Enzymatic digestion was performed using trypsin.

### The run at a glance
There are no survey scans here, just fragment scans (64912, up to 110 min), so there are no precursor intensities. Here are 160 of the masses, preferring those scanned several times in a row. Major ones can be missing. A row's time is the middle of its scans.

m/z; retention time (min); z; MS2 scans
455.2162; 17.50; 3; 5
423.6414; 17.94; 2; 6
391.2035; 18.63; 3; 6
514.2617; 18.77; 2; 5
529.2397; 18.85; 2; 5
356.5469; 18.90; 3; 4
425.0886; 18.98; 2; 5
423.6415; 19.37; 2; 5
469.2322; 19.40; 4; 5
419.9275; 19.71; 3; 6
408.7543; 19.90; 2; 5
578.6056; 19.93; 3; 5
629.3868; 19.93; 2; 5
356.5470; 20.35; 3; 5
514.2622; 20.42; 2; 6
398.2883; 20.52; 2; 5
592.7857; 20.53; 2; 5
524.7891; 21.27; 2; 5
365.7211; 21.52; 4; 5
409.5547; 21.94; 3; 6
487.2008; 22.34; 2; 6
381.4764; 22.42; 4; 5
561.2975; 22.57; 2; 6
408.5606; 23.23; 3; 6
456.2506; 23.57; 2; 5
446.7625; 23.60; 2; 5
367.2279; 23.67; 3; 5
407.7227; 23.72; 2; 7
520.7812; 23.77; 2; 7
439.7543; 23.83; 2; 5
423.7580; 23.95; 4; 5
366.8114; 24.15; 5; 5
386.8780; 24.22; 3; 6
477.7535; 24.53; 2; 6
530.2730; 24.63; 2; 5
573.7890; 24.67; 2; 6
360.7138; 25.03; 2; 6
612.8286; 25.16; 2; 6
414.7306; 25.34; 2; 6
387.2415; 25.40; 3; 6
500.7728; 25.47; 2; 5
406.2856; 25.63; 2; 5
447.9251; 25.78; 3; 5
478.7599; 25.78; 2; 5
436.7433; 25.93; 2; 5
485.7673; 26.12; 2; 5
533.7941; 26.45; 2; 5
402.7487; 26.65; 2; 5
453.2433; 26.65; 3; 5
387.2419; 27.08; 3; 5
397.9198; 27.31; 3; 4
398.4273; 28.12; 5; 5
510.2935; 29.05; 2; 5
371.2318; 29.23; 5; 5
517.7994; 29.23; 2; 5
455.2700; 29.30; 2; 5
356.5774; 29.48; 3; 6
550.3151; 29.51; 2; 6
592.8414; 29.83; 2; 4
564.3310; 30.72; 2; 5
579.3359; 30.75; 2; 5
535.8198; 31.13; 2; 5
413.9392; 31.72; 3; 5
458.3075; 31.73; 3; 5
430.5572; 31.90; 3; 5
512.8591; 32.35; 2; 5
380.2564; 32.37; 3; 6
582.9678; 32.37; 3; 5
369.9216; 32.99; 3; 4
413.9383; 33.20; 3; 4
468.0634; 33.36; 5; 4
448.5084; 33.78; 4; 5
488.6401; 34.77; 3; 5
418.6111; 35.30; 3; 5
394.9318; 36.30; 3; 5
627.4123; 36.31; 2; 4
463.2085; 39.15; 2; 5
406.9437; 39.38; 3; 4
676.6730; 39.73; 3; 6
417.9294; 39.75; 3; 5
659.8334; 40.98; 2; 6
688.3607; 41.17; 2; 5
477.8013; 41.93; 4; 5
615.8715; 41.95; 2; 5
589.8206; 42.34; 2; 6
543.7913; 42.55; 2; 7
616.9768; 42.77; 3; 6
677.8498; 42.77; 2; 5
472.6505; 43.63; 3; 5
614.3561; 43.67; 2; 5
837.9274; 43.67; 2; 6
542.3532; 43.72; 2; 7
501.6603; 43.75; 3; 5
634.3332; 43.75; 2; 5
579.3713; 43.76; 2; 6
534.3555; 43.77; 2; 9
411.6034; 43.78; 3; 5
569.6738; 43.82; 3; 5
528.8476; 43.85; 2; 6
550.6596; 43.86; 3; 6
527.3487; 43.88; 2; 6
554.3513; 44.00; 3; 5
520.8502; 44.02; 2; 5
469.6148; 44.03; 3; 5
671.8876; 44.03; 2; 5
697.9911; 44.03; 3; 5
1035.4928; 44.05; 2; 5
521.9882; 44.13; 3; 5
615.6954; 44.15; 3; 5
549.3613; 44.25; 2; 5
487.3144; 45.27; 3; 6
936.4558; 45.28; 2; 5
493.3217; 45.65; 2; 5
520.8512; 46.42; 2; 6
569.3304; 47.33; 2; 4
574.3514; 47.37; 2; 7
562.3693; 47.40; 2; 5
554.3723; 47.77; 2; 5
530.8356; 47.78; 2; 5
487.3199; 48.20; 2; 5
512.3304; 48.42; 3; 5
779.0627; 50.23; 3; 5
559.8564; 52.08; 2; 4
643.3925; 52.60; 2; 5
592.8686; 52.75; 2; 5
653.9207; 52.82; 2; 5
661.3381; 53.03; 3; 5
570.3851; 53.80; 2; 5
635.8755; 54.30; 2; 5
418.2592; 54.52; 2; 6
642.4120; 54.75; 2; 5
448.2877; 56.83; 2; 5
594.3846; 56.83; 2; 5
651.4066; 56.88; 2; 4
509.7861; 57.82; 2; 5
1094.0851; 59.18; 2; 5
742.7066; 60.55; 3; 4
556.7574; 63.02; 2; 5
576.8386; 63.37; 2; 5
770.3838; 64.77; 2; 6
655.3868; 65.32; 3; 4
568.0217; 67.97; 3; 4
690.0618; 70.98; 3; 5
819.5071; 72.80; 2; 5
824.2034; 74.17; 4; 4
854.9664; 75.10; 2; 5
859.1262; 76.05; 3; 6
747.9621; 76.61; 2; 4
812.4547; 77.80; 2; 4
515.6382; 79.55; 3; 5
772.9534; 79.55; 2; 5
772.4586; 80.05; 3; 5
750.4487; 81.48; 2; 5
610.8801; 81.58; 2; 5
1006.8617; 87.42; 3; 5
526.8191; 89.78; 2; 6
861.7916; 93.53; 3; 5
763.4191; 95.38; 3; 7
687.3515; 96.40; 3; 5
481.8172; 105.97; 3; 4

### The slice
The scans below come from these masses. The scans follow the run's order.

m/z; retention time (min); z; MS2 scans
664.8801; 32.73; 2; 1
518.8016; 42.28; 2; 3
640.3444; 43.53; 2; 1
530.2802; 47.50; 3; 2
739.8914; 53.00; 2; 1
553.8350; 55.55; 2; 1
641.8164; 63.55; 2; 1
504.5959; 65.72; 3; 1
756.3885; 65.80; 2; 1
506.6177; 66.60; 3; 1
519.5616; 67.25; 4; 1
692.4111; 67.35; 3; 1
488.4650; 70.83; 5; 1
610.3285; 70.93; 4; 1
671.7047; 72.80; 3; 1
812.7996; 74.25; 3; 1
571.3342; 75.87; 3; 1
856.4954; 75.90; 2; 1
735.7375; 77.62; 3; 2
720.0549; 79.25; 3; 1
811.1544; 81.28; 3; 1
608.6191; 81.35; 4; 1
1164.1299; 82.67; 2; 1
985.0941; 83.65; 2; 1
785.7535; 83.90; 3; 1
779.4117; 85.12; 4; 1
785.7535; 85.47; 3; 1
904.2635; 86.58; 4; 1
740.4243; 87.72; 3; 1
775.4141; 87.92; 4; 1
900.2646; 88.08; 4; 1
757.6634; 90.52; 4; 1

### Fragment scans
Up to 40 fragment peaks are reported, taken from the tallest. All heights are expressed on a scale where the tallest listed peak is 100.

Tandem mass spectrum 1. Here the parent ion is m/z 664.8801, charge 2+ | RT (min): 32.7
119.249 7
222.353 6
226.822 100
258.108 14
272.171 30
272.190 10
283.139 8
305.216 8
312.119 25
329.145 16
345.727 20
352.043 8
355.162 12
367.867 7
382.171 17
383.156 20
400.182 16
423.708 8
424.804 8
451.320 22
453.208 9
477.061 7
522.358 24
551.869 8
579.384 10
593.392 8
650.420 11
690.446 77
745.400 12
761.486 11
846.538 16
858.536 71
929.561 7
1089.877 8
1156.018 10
Interpretation: QEAAAPAPAAK(+304.21)
Estimated probability: 99%
Interpreted peaks:
258.108	b2
305.216	intact tag
312.119	b3-NH3
329.145	b3
382.171	b4-H2O
383.156	b4-NH3
400.182	b4
451.320	y1
453.208	b5-H2O
522.358	y2
593.392	y3
690.446	y4
761.486	y5
858.536	y6

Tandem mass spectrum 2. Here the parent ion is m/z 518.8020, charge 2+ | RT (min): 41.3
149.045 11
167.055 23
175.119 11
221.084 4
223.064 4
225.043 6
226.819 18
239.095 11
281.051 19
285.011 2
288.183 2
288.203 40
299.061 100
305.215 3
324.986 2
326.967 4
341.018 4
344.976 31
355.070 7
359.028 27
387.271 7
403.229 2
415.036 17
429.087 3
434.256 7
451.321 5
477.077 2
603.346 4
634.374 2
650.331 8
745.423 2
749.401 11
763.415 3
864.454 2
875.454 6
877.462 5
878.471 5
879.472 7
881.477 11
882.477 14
Interpretation: unidentified

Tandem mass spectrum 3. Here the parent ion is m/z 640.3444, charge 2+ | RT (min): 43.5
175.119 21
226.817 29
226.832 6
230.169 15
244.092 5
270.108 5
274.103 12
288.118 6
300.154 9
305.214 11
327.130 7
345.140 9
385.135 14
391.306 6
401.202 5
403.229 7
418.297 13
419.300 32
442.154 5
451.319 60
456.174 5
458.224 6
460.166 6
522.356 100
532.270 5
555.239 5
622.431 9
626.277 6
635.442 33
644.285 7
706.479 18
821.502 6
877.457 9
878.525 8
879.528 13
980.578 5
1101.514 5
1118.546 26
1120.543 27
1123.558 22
Interpretation: (+304.21)-LSNEEIDR
Estimated probability: 70%
Interpreted peaks:
175.119	y1
305.214	intact tag
403.229	y3
418.297	b1
532.270	y4
644.285	y5-NH3
877.457	b5

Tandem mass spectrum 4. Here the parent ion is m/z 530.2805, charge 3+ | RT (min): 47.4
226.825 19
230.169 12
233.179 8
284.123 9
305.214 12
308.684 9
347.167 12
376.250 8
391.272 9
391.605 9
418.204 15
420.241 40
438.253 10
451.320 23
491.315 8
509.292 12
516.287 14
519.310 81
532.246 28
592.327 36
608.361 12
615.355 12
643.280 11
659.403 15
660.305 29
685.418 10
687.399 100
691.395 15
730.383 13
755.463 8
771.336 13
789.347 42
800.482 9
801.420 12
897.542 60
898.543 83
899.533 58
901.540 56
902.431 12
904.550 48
Interpretation: (+304.21)-DVPAIEQNAGDR
Estimated probability: 99%
Interpreted peaks:
305.214	intact tag
347.167	y3
418.204	y4
420.241	b1
491.315	a2
519.310	b2
532.246	y5
643.280	y6-NH3
659.403	a4
660.305	y6
687.399	b4
771.336	y7-H2O
789.347	y7
800.482	b5
902.431	y8
Probably co-isolated: (+304.21)-TGEVPADVAAQAR (3+), giving y5 516.287, b3 592.327, y6 615.355, b4 691.395, y7 730.383, y8 801.420

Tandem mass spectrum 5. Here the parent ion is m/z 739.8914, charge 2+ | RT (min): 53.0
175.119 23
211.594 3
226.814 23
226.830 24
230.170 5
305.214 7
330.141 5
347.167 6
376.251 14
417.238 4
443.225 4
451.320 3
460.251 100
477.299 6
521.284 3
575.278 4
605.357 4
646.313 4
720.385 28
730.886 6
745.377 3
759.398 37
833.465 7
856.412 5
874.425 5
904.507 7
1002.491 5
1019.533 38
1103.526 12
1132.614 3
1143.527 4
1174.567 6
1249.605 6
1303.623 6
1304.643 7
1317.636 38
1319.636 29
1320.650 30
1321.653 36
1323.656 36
Interpretation: (+304.21)-ATQDLADIGDR
Estimated probability: 99%
Interpreted peaks:
175.119	y1
305.214	intact tag
330.141	y3-NH3
347.167	y3
376.251	b1
443.225	y4-NH3
460.251	y4
477.299	b2
575.278	y5
605.357	b3
646.313	y6
720.385	b4
730.886	precursor-H2O++
759.398	y7
833.465	b5
856.412	y8-H2O
874.425	y8
904.507	b6
1002.491	y9
1019.533	b7
1103.526	y10
1132.614	b8

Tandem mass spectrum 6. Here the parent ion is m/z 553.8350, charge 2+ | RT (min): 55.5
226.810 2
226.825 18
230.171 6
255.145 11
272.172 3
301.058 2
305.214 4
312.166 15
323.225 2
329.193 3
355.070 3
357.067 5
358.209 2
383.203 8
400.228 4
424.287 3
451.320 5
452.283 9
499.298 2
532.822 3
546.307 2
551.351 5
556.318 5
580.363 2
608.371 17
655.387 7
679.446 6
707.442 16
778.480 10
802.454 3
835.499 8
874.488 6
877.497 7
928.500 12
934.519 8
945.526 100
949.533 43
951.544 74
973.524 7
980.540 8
Interpretation: (+304.21)-FVGVAGPR
Estimated probability: 99%
Interpreted peaks:
255.145	y2-NH3
272.172	y2
305.214	intact tag
312.166	y3-NH3
329.193	y3
383.203	y4-NH3
400.228	y4
424.287	a1
452.283	b1
499.298	y5
551.351	b2
556.318	y6
608.371	b3
655.387	y7
679.446	a4
707.442	b4
778.480	b5
835.499	b6

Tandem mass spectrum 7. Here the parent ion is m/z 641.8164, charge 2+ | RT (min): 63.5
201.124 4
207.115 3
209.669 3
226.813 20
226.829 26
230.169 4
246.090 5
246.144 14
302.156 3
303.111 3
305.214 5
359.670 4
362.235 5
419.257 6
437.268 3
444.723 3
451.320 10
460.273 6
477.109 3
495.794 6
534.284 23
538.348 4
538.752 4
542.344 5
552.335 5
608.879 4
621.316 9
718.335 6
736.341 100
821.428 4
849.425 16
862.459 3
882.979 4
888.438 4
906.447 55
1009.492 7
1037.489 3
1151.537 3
Interpretation: (+304.21)-GGN(+0.98)SDIGMGGI
Estimated probability: 99%
Interpreted peaks:
246.090	internal GMG
246.144	y3
303.111	internal GMGG
305.214	intact tag
362.235	b1
419.257	b2
534.284	b3
621.316	b4
718.335	b5-H2O
736.341	b5
821.428	a6
849.425	b6
888.438	b7-H2O
906.447	b7
1009.492	a8
1037.489	b8
1151.537	b10

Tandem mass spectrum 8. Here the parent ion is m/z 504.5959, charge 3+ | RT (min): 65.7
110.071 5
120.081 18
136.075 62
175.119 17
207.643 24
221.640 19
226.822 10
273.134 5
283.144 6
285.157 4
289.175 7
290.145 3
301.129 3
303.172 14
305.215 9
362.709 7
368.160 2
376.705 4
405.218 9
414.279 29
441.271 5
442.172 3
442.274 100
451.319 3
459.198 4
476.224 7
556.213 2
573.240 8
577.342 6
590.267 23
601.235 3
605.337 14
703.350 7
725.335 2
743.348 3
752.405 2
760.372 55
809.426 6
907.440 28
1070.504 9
Interpretation: (+304.21)-HYFGINWDR
Estimated probability: 99%
Interpreted peaks:
110.071	imm(H)
120.081	imm(F)
136.075	imm(Y)
175.119	y1
221.640	b1++
273.134	internal NW-CO
285.157	internal GIN
290.145	y2
301.129	internal NW
303.172	b2++
305.215	intact tag
368.160	internal YFG
376.705	b3++
405.218	b4++
414.279	a1
442.274	b1
459.198	y3-NH3
476.224	y3
573.240	y4-NH3
577.342	a2
590.267	y4
605.337	b2
703.350	y5
743.348	y6-NH3
752.405	b3
760.372	y6
809.426	b4
907.440	y7
1070.504	y8

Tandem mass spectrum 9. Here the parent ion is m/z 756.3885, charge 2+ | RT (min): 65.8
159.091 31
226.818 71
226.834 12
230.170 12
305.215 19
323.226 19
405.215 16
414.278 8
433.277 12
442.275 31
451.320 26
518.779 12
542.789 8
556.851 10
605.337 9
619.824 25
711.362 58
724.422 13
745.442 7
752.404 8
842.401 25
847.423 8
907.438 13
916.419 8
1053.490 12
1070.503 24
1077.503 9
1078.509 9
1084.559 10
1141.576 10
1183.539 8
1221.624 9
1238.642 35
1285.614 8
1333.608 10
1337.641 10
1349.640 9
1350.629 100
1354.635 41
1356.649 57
The same neutral mass as scan 8, in a different charge state and at about the same time. Shared peaks include scan 8's b1, b2, b3, b4++, y7 and y8.
Interpretation: (+304.21)-HYFGINWDR
Estimated probability: 99%
Interpreted peaks:
159.091	imm(W)
305.215	intact tag
405.215	b4++
414.278	a1
442.275	b1
518.779	b6++
605.337	b2
752.404	b3
907.438	y7
1070.503	y8
1337.641	b8

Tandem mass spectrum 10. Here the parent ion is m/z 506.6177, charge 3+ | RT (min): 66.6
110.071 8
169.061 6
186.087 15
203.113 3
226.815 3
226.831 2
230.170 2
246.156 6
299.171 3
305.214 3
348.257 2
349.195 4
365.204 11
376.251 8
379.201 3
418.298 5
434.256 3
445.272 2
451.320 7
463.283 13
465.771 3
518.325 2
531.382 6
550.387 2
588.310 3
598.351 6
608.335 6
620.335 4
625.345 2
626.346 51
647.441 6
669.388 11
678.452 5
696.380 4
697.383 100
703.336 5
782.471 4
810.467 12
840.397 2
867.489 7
Interpretation: (+304.21)-ILFHDLNDAR
Estimated probability: 90%
Interpreted peaks:
110.071	imm(H)
246.156	y2
305.214	intact tag
418.298	b1
465.771	b5++
531.382	b2
588.310	y5
678.452	b3
703.336	y6
840.397	y7

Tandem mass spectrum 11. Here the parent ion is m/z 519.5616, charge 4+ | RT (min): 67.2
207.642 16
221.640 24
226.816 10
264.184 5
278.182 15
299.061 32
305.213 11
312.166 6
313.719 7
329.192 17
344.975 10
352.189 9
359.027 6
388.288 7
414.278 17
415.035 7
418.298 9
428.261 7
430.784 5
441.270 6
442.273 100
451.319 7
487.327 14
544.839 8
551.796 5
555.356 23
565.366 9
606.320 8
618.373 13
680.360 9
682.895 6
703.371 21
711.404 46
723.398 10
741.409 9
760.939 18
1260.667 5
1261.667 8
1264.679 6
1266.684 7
Interpretation: (+304.21)-HLVGEFDLK(+304.21)VPGR
Estimated probability: 99%
Interpreted peaks:
221.640	b1++
278.182	b2++
305.213	intact tag
312.166	y3-NH3
329.192	y3
414.278	a1
428.261	y4
430.784	y5++
442.273	b1
487.327	y6++
544.839	y7++
551.796	b7++
555.356	b2
618.373	y8++
682.895	y9++
711.404	y10++
760.939	y11++

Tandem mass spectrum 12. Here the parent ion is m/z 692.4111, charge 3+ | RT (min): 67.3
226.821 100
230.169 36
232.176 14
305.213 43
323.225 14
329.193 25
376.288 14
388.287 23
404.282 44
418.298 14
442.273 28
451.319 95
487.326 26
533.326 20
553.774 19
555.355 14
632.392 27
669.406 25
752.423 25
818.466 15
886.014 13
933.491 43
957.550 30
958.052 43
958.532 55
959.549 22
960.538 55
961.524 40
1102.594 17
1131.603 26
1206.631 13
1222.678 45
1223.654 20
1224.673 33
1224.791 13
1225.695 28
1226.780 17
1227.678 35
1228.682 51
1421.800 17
The same neutral mass as scan 11, at another charge and at about the same time. Shared peaks include that scan's b1, b2, y3 and y6++.
Interpretation: (+304.21)-HLVGEFDLK(+304.21)VPGR
Estimated probability: 90%
Interpreted peaks:
305.213	intact tag
329.193	y3
442.273	b1
487.326	y6++
555.355	b2
752.423	y11-NH3++
1102.594	b7
1421.800	y10

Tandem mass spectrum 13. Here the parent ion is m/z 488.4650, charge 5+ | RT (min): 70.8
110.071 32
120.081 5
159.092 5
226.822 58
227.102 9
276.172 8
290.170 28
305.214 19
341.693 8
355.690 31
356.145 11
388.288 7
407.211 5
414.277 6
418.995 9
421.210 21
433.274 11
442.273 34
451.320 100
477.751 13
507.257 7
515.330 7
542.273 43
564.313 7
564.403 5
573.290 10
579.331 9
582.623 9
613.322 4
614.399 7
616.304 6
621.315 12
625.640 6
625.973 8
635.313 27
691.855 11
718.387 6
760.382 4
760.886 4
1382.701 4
Interpretation: (+304.21)-HHMMLEWIHPEELK(+304.21)
Estimated probability: 99%
Interpreted peaks:
110.071	imm(H)
159.092	imm(W)
227.102	internal PE
290.170	b2++
305.214	intact tag
355.690	b3++
356.145	internal PEE
414.277	a1
421.210	b4++
442.273	b1
451.320	y1
477.751	b5++
507.257	b9+++
542.273	b6++
564.403	y2
579.331	b2
582.623	b11+++
625.640	b12+++
625.973	b12+++ 13C
635.313	b7++
691.855	b8++
760.382	b9++
760.886	b9++ 13C
1382.701	b8

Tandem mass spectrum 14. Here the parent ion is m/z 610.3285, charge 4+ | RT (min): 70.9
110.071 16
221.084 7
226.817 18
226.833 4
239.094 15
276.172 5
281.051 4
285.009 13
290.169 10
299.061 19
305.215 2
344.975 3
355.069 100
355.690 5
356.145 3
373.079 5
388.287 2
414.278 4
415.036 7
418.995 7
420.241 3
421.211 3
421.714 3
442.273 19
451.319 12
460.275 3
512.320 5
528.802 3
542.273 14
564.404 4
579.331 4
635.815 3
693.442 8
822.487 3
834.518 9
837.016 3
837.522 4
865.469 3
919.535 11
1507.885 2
Same neutral mass as scan 13, in a different charge state and at about the same time. Shared peaks include that scan's b1, b2, b2++, b3++, b4++, b6++, y1 and y2.
Interpretation: (+304.21)-HHMMLEWIHPEELK(+304.21)
Estimated probability: 99%
Interpreted peaks:
110.071	imm(H)
290.169	b2++
305.215	intact tag
355.690	b3++
356.145	internal PEE
414.278	a1
421.211	b4++
442.273	b1
451.319	y1
460.275	y5++
528.802	y6++
542.273	b6++
564.404	y2
579.331	b2
693.442	y3
822.487	y4
919.535	y5

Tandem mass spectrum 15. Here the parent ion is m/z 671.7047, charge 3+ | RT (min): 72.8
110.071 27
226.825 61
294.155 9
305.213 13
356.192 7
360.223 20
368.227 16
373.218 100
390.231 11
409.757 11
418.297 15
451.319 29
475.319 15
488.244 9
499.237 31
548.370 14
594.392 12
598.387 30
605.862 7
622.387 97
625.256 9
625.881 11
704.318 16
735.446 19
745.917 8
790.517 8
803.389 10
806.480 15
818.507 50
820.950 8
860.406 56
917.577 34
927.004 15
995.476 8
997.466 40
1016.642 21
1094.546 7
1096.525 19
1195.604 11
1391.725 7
Interpretation: (+304.21)-LGFPVVVHGVSEDPTR
Estimated probability: 99%
Interpreted peaks:
110.071	imm(H)
294.155	internal VHG
305.213	intact tag
356.192	y3-NH3
373.218	y3
418.297	b1
475.319	b2
488.244	y4
499.237	y9++
594.392	a3
605.862	b9++
622.387	b3
704.318	y6
790.517	a5
803.389	y7
818.507	b5
820.950	b13++
860.406	y8
917.577	b6
997.466	y9
1016.642	b7
1195.604	y11
1391.725	y13

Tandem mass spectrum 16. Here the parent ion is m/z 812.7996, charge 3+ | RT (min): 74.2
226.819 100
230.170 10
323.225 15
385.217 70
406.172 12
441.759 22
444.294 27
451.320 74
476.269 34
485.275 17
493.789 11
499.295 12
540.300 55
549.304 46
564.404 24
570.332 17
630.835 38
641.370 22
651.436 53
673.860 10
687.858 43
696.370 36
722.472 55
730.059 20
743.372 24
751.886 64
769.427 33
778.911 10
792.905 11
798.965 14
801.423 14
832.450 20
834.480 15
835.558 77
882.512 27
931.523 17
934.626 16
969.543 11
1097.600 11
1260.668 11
Interpretation: (+304.21)-GHAAQLSQYNQVLASLK(+304.21)
Estimated probability: 99%
Interpreted peaks:
385.217	b5++
406.172	internal QYN
441.759	b6++
451.320	y1
476.269	b7-H2O++
485.275	b7++
499.295	b2
540.300	b8-H2O++
549.304	b8++
564.404	y2
570.332	b3
630.835	b9++
641.370	b4
651.436	y3
687.858	b10++
722.472	y4
743.372	b11-NH3++
751.886	b11++
769.427	b5
792.905	b12-NH3++
801.423	b12++
834.480	y12++
835.558	y5
882.512	b6
934.626	y6
969.543	b7
1097.600	b8
1260.668	b9

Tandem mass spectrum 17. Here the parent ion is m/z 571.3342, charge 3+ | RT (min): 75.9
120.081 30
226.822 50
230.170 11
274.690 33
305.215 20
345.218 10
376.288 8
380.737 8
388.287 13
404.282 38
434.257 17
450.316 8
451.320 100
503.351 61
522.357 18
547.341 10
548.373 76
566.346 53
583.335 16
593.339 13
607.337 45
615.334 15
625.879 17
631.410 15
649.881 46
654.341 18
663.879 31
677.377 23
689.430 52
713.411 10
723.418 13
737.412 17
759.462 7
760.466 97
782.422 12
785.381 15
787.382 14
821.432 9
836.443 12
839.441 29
Interpretation: (+304.21)-VVWAIGSEDK(+304.21)
Estimated probability: 99%
Interpreted peaks:
305.215	intact tag
376.288	a1
404.282	b1
451.320	y1
503.351	b2
566.346	y2
677.377	y3-H2O
689.430	b3
760.466	b4
782.422	y4
821.432	y5-H2O
839.441	y5

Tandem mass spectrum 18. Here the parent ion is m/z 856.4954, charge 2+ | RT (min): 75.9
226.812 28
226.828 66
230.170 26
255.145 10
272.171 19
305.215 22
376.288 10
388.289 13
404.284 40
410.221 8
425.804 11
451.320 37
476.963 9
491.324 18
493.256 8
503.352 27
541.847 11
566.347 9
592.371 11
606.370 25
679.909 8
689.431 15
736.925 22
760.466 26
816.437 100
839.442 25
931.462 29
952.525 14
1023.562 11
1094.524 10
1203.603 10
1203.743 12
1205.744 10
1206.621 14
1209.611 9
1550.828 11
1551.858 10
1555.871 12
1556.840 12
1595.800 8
The same neutral mass as scan 17, in a different charge state and at about the same time. Recurring here: that scan's b1, b2, b3, b4, y1, y2 and y5.
Interpretation: (+304.21)-VVWAIGSEDK(+304.21)
Estimated probability: 99%
Interpreted peaks:
305.215	intact tag
376.288	a1
404.284	b1
451.320	y1
503.352	b2
566.347	y2
689.431	b3
760.466	b4
839.442	y5
952.525	y6
1023.562	y7

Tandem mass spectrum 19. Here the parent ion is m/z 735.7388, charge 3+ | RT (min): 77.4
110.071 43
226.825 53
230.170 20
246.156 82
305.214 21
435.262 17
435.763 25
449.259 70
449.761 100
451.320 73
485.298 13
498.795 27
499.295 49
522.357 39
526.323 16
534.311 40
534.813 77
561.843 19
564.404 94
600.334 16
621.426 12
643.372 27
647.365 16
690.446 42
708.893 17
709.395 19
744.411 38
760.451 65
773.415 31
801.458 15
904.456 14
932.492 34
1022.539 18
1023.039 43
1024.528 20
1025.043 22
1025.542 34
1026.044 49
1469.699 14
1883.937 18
Interpretation: (+304.21)-K(+304.21)ANEAYMALIMDAR
Estimated probability: 45%
Also possible: (+304.21)-K(+304.21)ANEAYMALLMDAR [45%]
Interpreted peaks, taking the likeliest candidate:
246.156	y2
305.214	intact tag
526.323	b4++
561.843	b5++
643.372	b6++
708.893	b7++
709.395	b7++ 13C
744.411	b8++

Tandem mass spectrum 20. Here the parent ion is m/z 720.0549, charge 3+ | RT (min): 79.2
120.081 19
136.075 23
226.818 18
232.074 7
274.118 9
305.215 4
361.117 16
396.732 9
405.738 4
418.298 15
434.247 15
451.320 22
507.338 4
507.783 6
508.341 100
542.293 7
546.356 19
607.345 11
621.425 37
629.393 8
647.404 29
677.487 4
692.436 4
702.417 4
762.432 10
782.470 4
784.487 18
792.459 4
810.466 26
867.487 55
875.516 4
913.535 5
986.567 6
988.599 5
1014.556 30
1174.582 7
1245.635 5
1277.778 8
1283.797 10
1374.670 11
Interpretation: (+304.21)-IQTYGFC(+57.02)AEYLGK(+304.21)
Estimated probability: 99%
Interpreted peaks:
120.081	imm(F)
136.075	imm(Y)
232.074	internal C(+57.02)A
305.215	intact tag
361.117	internal C(+57.02)AE
418.298	b1
451.320	y1
508.341	y2
546.356	b2
621.425	y3
629.393	b3-H2O
647.404	b3
782.470	a4
784.487	y4
792.459	b4-H2O
810.466	b4
867.487	b5
913.535	y5
986.567	a6
1014.556	b6
1174.582	b7
1245.635	b8
1374.670	b9
Probably co-isolated: (+304.21)-GTLADILK(+304.21) (2+), giving y3 677.487, b5 762.432, b6 875.516, b7 988.599

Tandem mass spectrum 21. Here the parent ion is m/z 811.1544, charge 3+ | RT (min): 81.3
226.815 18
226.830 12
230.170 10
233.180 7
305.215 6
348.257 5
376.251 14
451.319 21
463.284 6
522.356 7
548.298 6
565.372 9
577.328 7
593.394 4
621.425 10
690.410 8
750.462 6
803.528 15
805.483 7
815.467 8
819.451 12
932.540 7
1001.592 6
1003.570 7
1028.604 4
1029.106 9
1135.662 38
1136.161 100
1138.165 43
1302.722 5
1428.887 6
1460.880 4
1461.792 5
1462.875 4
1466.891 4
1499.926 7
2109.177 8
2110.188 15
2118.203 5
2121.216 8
Interpretation: (+304.21)-ASNLELAGLEGIRPLAAK(+304.21)
Estimated probability: 99%
Interpreted peaks:
305.215	intact tag
348.257	a1
376.251	b1
451.319	y1
463.284	b2
522.356	y2
565.372	y8++
577.328	b3
593.394	y3
690.410	b4
750.462	y12++
803.528	y5
805.483	precursor-NH3+++
819.451	b5
932.540	b6
1003.570	b7
1028.604	y17++
1029.106	y17++ 13C
1302.722	b10
1428.887	y11
1499.926	y12

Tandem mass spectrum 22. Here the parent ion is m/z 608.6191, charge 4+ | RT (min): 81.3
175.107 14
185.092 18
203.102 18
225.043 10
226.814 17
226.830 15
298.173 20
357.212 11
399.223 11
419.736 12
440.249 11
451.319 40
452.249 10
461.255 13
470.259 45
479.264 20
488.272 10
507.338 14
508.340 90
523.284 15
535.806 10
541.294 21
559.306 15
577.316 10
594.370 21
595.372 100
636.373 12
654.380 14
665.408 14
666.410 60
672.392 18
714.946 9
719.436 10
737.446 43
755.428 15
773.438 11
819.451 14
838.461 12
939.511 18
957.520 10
Same neutral mass as scan 21, at another charge and at about the same time. Shared peaks include scan 21's b3, b5 and y1.
Interpretation: (+304.21)-ASNLELAGLEGIRPLAAK(+304.21)
Estimated probability: 60%
Interpreted peaks:
451.319	y1
559.306	b3-H2O
577.316	b3
672.392	b4-H2O
714.946	y11++
819.451	b5

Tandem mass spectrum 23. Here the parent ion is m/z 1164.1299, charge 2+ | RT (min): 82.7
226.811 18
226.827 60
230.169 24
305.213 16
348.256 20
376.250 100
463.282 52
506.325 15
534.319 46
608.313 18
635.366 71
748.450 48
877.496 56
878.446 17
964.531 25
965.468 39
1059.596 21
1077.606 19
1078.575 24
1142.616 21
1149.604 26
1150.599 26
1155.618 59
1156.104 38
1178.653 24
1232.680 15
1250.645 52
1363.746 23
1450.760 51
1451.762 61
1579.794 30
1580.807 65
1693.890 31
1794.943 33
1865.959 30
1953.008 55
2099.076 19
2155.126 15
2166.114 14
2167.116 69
Interpretation: (+304.21)-ASATIESLTALSGNVGVNYR
Estimated probability: 99%
Interpreted peaks:
305.213	intact tag
348.256	a1
376.250	b1
463.282	b2
506.325	a3
534.319	b3
608.313	y5
635.366	b4
748.450	b5
877.496	b6
878.446	y8
964.531	b7
965.468	y9
1059.596	b8-H2O
1077.606	b8
1149.604	y11
1150.599	y11 13C
1155.618	precursor-NH3++
1178.653	b9
1250.645	y12
1450.760	y14
1451.762	y14 13C
1579.794	y15

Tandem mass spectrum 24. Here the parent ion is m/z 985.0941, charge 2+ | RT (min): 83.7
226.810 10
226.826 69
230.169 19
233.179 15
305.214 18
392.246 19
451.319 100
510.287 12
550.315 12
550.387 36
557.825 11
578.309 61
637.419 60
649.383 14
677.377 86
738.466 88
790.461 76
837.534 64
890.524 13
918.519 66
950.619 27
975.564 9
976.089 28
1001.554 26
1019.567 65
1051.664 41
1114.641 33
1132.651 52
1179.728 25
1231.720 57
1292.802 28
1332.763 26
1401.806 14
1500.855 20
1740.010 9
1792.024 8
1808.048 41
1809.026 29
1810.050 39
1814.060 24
Interpretation: (+304.21)-SGEVLQTIVTSVK(+304.21)
Estimated probability: 99%
Interpreted peaks:
305.214	intact tag
392.246	b1
451.319	y1
550.315	a3
550.387	y2
578.309	b3
637.419	y3
649.383	a4
677.377	b4
738.466	y4
790.461	b5
837.534	y5
890.524	a6
918.519	b6
950.619	y6
976.089	precursor-H2O++
1001.554	b7-H2O
1019.567	b7
1051.664	y7
1114.641	b8-H2O
1132.651	b8
1179.728	y8
1231.720	b9
1292.802	y9
1332.763	b10
1500.855	b12-H2O

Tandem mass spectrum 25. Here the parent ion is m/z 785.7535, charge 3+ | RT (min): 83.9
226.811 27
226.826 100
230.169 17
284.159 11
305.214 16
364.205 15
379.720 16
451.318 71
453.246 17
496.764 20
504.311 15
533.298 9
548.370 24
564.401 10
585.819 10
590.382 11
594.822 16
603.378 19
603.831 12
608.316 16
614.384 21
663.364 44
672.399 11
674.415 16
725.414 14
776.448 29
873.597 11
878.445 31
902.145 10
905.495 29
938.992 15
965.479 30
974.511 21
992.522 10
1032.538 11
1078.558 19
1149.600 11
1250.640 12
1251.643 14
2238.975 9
Relative to scan 23, the neutral mass is about 27.99 Da heavier. The peaks in common include that scan's y5, y8, y9, y11 and y12. Moved by the same mass: that scan's b4 to 663.364, b5 to 776.448, b6 to 905.495, b7 to 992.522.
Interpretation: (+304.21)-AS(+27.99)ATIESLTALSGNVGVNYR
Estimated probability: 50%
Also possible: (+304.21)-ASAT(+27.99)IESLTALSGNVGVNYR [35%]
Interpreted peaks, taking the likeliest candidate:
305.214	intact tag
608.316	y5
663.364	b4
776.448	b5
878.445	y8
905.495	b6
965.479	y9
974.511	b7-H2O
992.522	b7
1078.558	y10
1149.600	y11
1250.640	y12
1251.643	y12 13C

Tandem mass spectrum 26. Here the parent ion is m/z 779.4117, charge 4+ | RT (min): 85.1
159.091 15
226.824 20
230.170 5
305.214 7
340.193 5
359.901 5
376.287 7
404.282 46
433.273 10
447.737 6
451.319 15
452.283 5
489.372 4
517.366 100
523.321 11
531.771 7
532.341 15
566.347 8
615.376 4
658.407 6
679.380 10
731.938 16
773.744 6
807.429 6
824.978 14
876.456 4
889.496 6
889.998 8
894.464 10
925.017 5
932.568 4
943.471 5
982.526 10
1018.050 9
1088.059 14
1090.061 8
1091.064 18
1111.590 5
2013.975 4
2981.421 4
Interpretation: (+304.21)-QVM(+15.99)QSWADAEWFLNRPALAEK(+304.21)
Estimated probability: 99%
Interpreted peaks:
159.091	imm(W)
305.214	intact tag
433.273	b1
451.319	y1
532.341	b2
615.376	b3-CH4SO
658.407	y9++
679.380	b3
731.938	y10++
807.429	b4
824.978	y11++
876.456	b5-H2O
889.496	y12++
889.998	y12++ 13C
894.464	b5
925.017	y13++
932.568	y6
982.526	y14++
1018.050	y15++

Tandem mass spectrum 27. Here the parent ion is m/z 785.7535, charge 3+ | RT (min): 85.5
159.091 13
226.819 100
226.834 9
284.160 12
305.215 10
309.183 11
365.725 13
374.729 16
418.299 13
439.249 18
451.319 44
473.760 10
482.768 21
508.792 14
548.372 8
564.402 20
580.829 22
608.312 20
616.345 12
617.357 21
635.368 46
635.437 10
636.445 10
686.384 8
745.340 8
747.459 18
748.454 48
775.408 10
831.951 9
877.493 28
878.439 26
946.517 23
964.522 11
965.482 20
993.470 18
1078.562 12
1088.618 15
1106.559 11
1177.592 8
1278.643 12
Compared with scan 23, the neutral mass is about 27.99 Da heavier. Recurring here: scan 23's b4, b5, b6, b7, y5 and y8. Moved by the same mass: that scan's y9 to 993.470, y11 to 1177.592, y12 to 1278.643.
Interpretation: (+304.21)-ASATIESLTALS(+27.99)GNVGVNYR
Estimated probability: 85%
Interpreted peaks:
305.215	intact tag
608.312	y5
617.357	b4-H2O
635.368	b4
748.454	b5
877.493	b6
878.439	y8
946.517	b7-H2O
964.522	b7
993.470	y9
1106.559	y10
1177.592	y11
1278.643	y12

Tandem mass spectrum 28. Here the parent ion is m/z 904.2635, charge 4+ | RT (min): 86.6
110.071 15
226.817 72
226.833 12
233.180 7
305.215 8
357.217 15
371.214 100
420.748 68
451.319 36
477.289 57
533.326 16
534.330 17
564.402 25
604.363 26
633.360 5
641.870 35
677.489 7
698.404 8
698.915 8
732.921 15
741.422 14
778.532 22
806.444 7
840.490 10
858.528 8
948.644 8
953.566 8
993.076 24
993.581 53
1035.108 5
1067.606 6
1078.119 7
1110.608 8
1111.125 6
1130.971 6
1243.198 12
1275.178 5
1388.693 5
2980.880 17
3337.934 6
Interpretation: (+304.21)-LDAHVLITDLSM(+15.99)PGDK(+304.21)YGDGITLIK(+304.21)
Estimated probability: 99%
Interpreted peaks:
110.071	imm(H)
305.215	intact tag
371.214	b4++
420.748	b5++
451.319	y1
477.289	b6++
533.326	b2
564.402	y2
604.363	b3
641.870	b9++
677.489	y3
698.404	b10++
732.921	b11-H2O++
741.422	b4
778.532	y4
806.444	b12-H2O++
840.490	b5
858.528	y10++
948.644	y6
953.566	b6
993.076	y13++
993.581	y13++ 13C

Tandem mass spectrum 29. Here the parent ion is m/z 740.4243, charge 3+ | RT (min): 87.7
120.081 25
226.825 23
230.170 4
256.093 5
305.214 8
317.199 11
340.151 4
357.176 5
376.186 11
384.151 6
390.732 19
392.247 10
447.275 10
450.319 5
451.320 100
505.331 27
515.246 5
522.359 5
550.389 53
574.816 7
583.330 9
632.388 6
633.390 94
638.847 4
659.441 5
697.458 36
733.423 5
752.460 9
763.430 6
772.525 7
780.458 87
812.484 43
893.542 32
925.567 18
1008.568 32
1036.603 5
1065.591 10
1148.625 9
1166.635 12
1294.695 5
Interpretation: (+304.21)-SLQFLDGTQLDFVK(+304.21)
Estimated probability: 99%
Interpreted peaks:
120.081	imm(F)
305.214	intact tag
357.176	internal QLD
376.186	internal FLD
392.247	b1
451.320	y1
505.331	b2
550.389	y2
633.390	b3
697.458	y3
752.460	a4
763.430	b4-NH3
780.458	b4
812.484	y4
893.542	b5
925.567	y5
1008.568	b6
1036.603	y6-NH3
1065.591	b7
1148.625	b8-H2O
1166.635	b8
1294.695	b9

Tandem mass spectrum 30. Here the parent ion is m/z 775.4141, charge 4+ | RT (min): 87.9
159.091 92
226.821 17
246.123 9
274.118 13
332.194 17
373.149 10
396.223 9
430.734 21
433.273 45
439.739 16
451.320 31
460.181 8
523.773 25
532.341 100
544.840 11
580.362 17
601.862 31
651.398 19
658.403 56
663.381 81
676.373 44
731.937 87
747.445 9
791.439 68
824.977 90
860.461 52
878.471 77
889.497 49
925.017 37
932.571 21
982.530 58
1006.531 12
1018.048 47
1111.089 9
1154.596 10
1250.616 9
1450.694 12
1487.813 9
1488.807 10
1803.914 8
Against scan 26, this peptide measures about 15.99 Da lighter. Recurring here: scan 26's y6, y9++, y10++, y11++, y12++, y13++, y14++ and y15++. Shifted by that mass: scan 26's b3 to 663.381, b4 to 791.439, b5 to 878.471.
Interpretation: (+304.21)-QVMQSWADAEWFLNRPALAEK(+304.21)
Estimated probability: 99%
Interpreted peaks:
159.091	imm(W)
246.123	internal SW-CO
274.118	internal SW
373.149	internal WAD
433.273	b1
451.320	y1
460.181	internal SWAD
532.341	b2
544.840	y7++
580.362	y2
601.862	y8++
651.398	y3
658.403	y9++
663.381	b3
731.937	y10++
791.439	b4
824.977	y11++
860.461	b5-H2O
878.471	b5
889.497	y12++
925.017	y13++
932.571	y6
982.530	y14++
1018.048	y15++
1111.089	y16++
1154.596	y17++
1250.616	b8
1450.694	b10

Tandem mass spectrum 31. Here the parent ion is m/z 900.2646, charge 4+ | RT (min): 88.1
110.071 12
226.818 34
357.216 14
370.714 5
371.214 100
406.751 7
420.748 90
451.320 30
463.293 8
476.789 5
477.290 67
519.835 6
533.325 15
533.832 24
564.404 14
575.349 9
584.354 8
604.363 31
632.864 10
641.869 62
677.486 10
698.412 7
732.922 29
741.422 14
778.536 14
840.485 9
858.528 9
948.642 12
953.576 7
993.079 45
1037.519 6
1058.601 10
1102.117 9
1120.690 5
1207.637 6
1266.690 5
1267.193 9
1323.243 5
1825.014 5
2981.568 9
Compared with scan 28, the neutral mass is about 16.00 Da lighter. Shared peaks include scan 28's b10++, y1, y2, y3, y4, y6, y10++ and y13++.
Interpretation: (+304.21)-LDAHVLITDLSMPGDK(+304.21)YGDGITLIK(+304.21)
Estimated probability: 99%
Interpreted peaks:
110.071	imm(H)
371.214	b4++
420.748	b5++
451.320	y1
477.290	b6++
533.325	b2
533.832	b7++
564.404	y2
575.349	b8-H2O++
584.354	b8++
604.363	b3
632.864	b9-H2O++
641.869	b9++
677.486	y3
698.412	b10++
732.922	b11-H2O++
741.422	b4
778.536	y4
840.485	b5
858.528	y10++
948.642	y6
953.576	b6
993.079	y13++
1058.601	y14++
1102.117	y15++
1120.690	y8
1266.690	y18++
1267.193	y18++ 13C
1323.243	y19++

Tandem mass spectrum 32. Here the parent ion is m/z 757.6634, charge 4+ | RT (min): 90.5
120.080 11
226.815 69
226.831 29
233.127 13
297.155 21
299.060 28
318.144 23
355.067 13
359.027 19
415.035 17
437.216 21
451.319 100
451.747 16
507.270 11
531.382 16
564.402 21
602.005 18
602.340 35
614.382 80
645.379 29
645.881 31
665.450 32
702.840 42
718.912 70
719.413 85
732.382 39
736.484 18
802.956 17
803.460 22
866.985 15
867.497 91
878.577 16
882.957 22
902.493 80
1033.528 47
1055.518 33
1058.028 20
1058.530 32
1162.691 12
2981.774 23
Interpretation: (+304.21)-NSPELGMPYGFPALSPSELATLK(+304.21)
Estimated probability: 90%
Interpreted peaks:
120.080	imm(F)
318.144	internal PYG
451.319	y1
564.402	y2
665.450	y3
732.382	b4
736.484	y4
902.493	b6
1033.528	b7
1162.691	y8

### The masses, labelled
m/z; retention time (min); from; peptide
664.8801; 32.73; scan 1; QEAAAPAPAAK(+304.21)
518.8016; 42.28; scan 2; unknown
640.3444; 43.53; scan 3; (+304.21)-LSNEEIDR (uncertain)
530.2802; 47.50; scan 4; (+304.21)-DVPAIEQNAGDR
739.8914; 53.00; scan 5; (+304.21)-ATQDLADIGDR
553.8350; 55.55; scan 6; (+304.21)-FVGVAGPR
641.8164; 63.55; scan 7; (+304.21)-GGN(+0.98)SDIGMGGI
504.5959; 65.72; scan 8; (+304.21)-HYFGINWDR
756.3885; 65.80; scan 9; (+304.21)-HYFGINWDR
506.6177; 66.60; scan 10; (+304.21)-ILFHDLNDAR
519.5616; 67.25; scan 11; (+304.21)-HLVGEFDLK(+304.21)VPGR
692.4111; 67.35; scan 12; (+304.21)-HLVGEFDLK(+304.21)VPGR
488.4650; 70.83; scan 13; (+304.21)-HHMMLEWIHPEELK(+304.21)
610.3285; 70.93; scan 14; (+304.21)-HHMMLEWIHPEELK(+304.21)
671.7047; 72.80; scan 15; (+304.21)-LGFPVVVHGVSEDPTR
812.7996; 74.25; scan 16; (+304.21)-GHAAQLSQYNQVLASLK(+304.21)
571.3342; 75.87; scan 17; (+304.21)-VVWAIGSEDK(+304.21)
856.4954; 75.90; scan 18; (+304.21)-VVWAIGSEDK(+304.21)
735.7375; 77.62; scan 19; (+304.21)-K(+304.21)ANEAYMALIMDAR (I or L uncertain)
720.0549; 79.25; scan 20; (+304.21)-IQTYGFC(+57.02)AEYLGK(+304.21)
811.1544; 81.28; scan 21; (+304.21)-ASNLELAGLEGIRPLAAK(+304.21)
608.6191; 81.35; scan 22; (+304.21)-ASNLELAGLEGIRPLAAK(+304.21) (uncertain)
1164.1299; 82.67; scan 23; (+304.21)-ASATIESLTALSGNVGVNYR
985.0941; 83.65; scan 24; (+304.21)-SGEVLQTIVTSVK(+304.21)
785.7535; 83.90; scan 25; (+304.21)-AS(+27.99)ATIESLTALSGNVGVNYR (site uncertain)
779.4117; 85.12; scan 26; (+304.21)-QVM(+15.99)QSWADAEWFLNRPALAEK(+304.21)
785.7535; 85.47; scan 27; (+304.21)-ASATIESLTALS(+27.99)GNVGVNYR
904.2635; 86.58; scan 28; (+304.21)-LDAHVLITDLSM(+15.99)PGDK(+304.21)YGDGITLIK(+304.21)
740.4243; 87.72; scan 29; (+304.21)-SLQFLDGTQLDFVK(+304.21)
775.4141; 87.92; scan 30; (+304.21)-QVMQSWADAEWFLNRPALAEK(+304.21)
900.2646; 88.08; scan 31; (+304.21)-LDAHVLITDLSMPGDK(+304.21)YGDGITLIK(+304.21)
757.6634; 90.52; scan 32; (+304.21)-NSPELGMPYGFPALSPSELATLK(+304.21)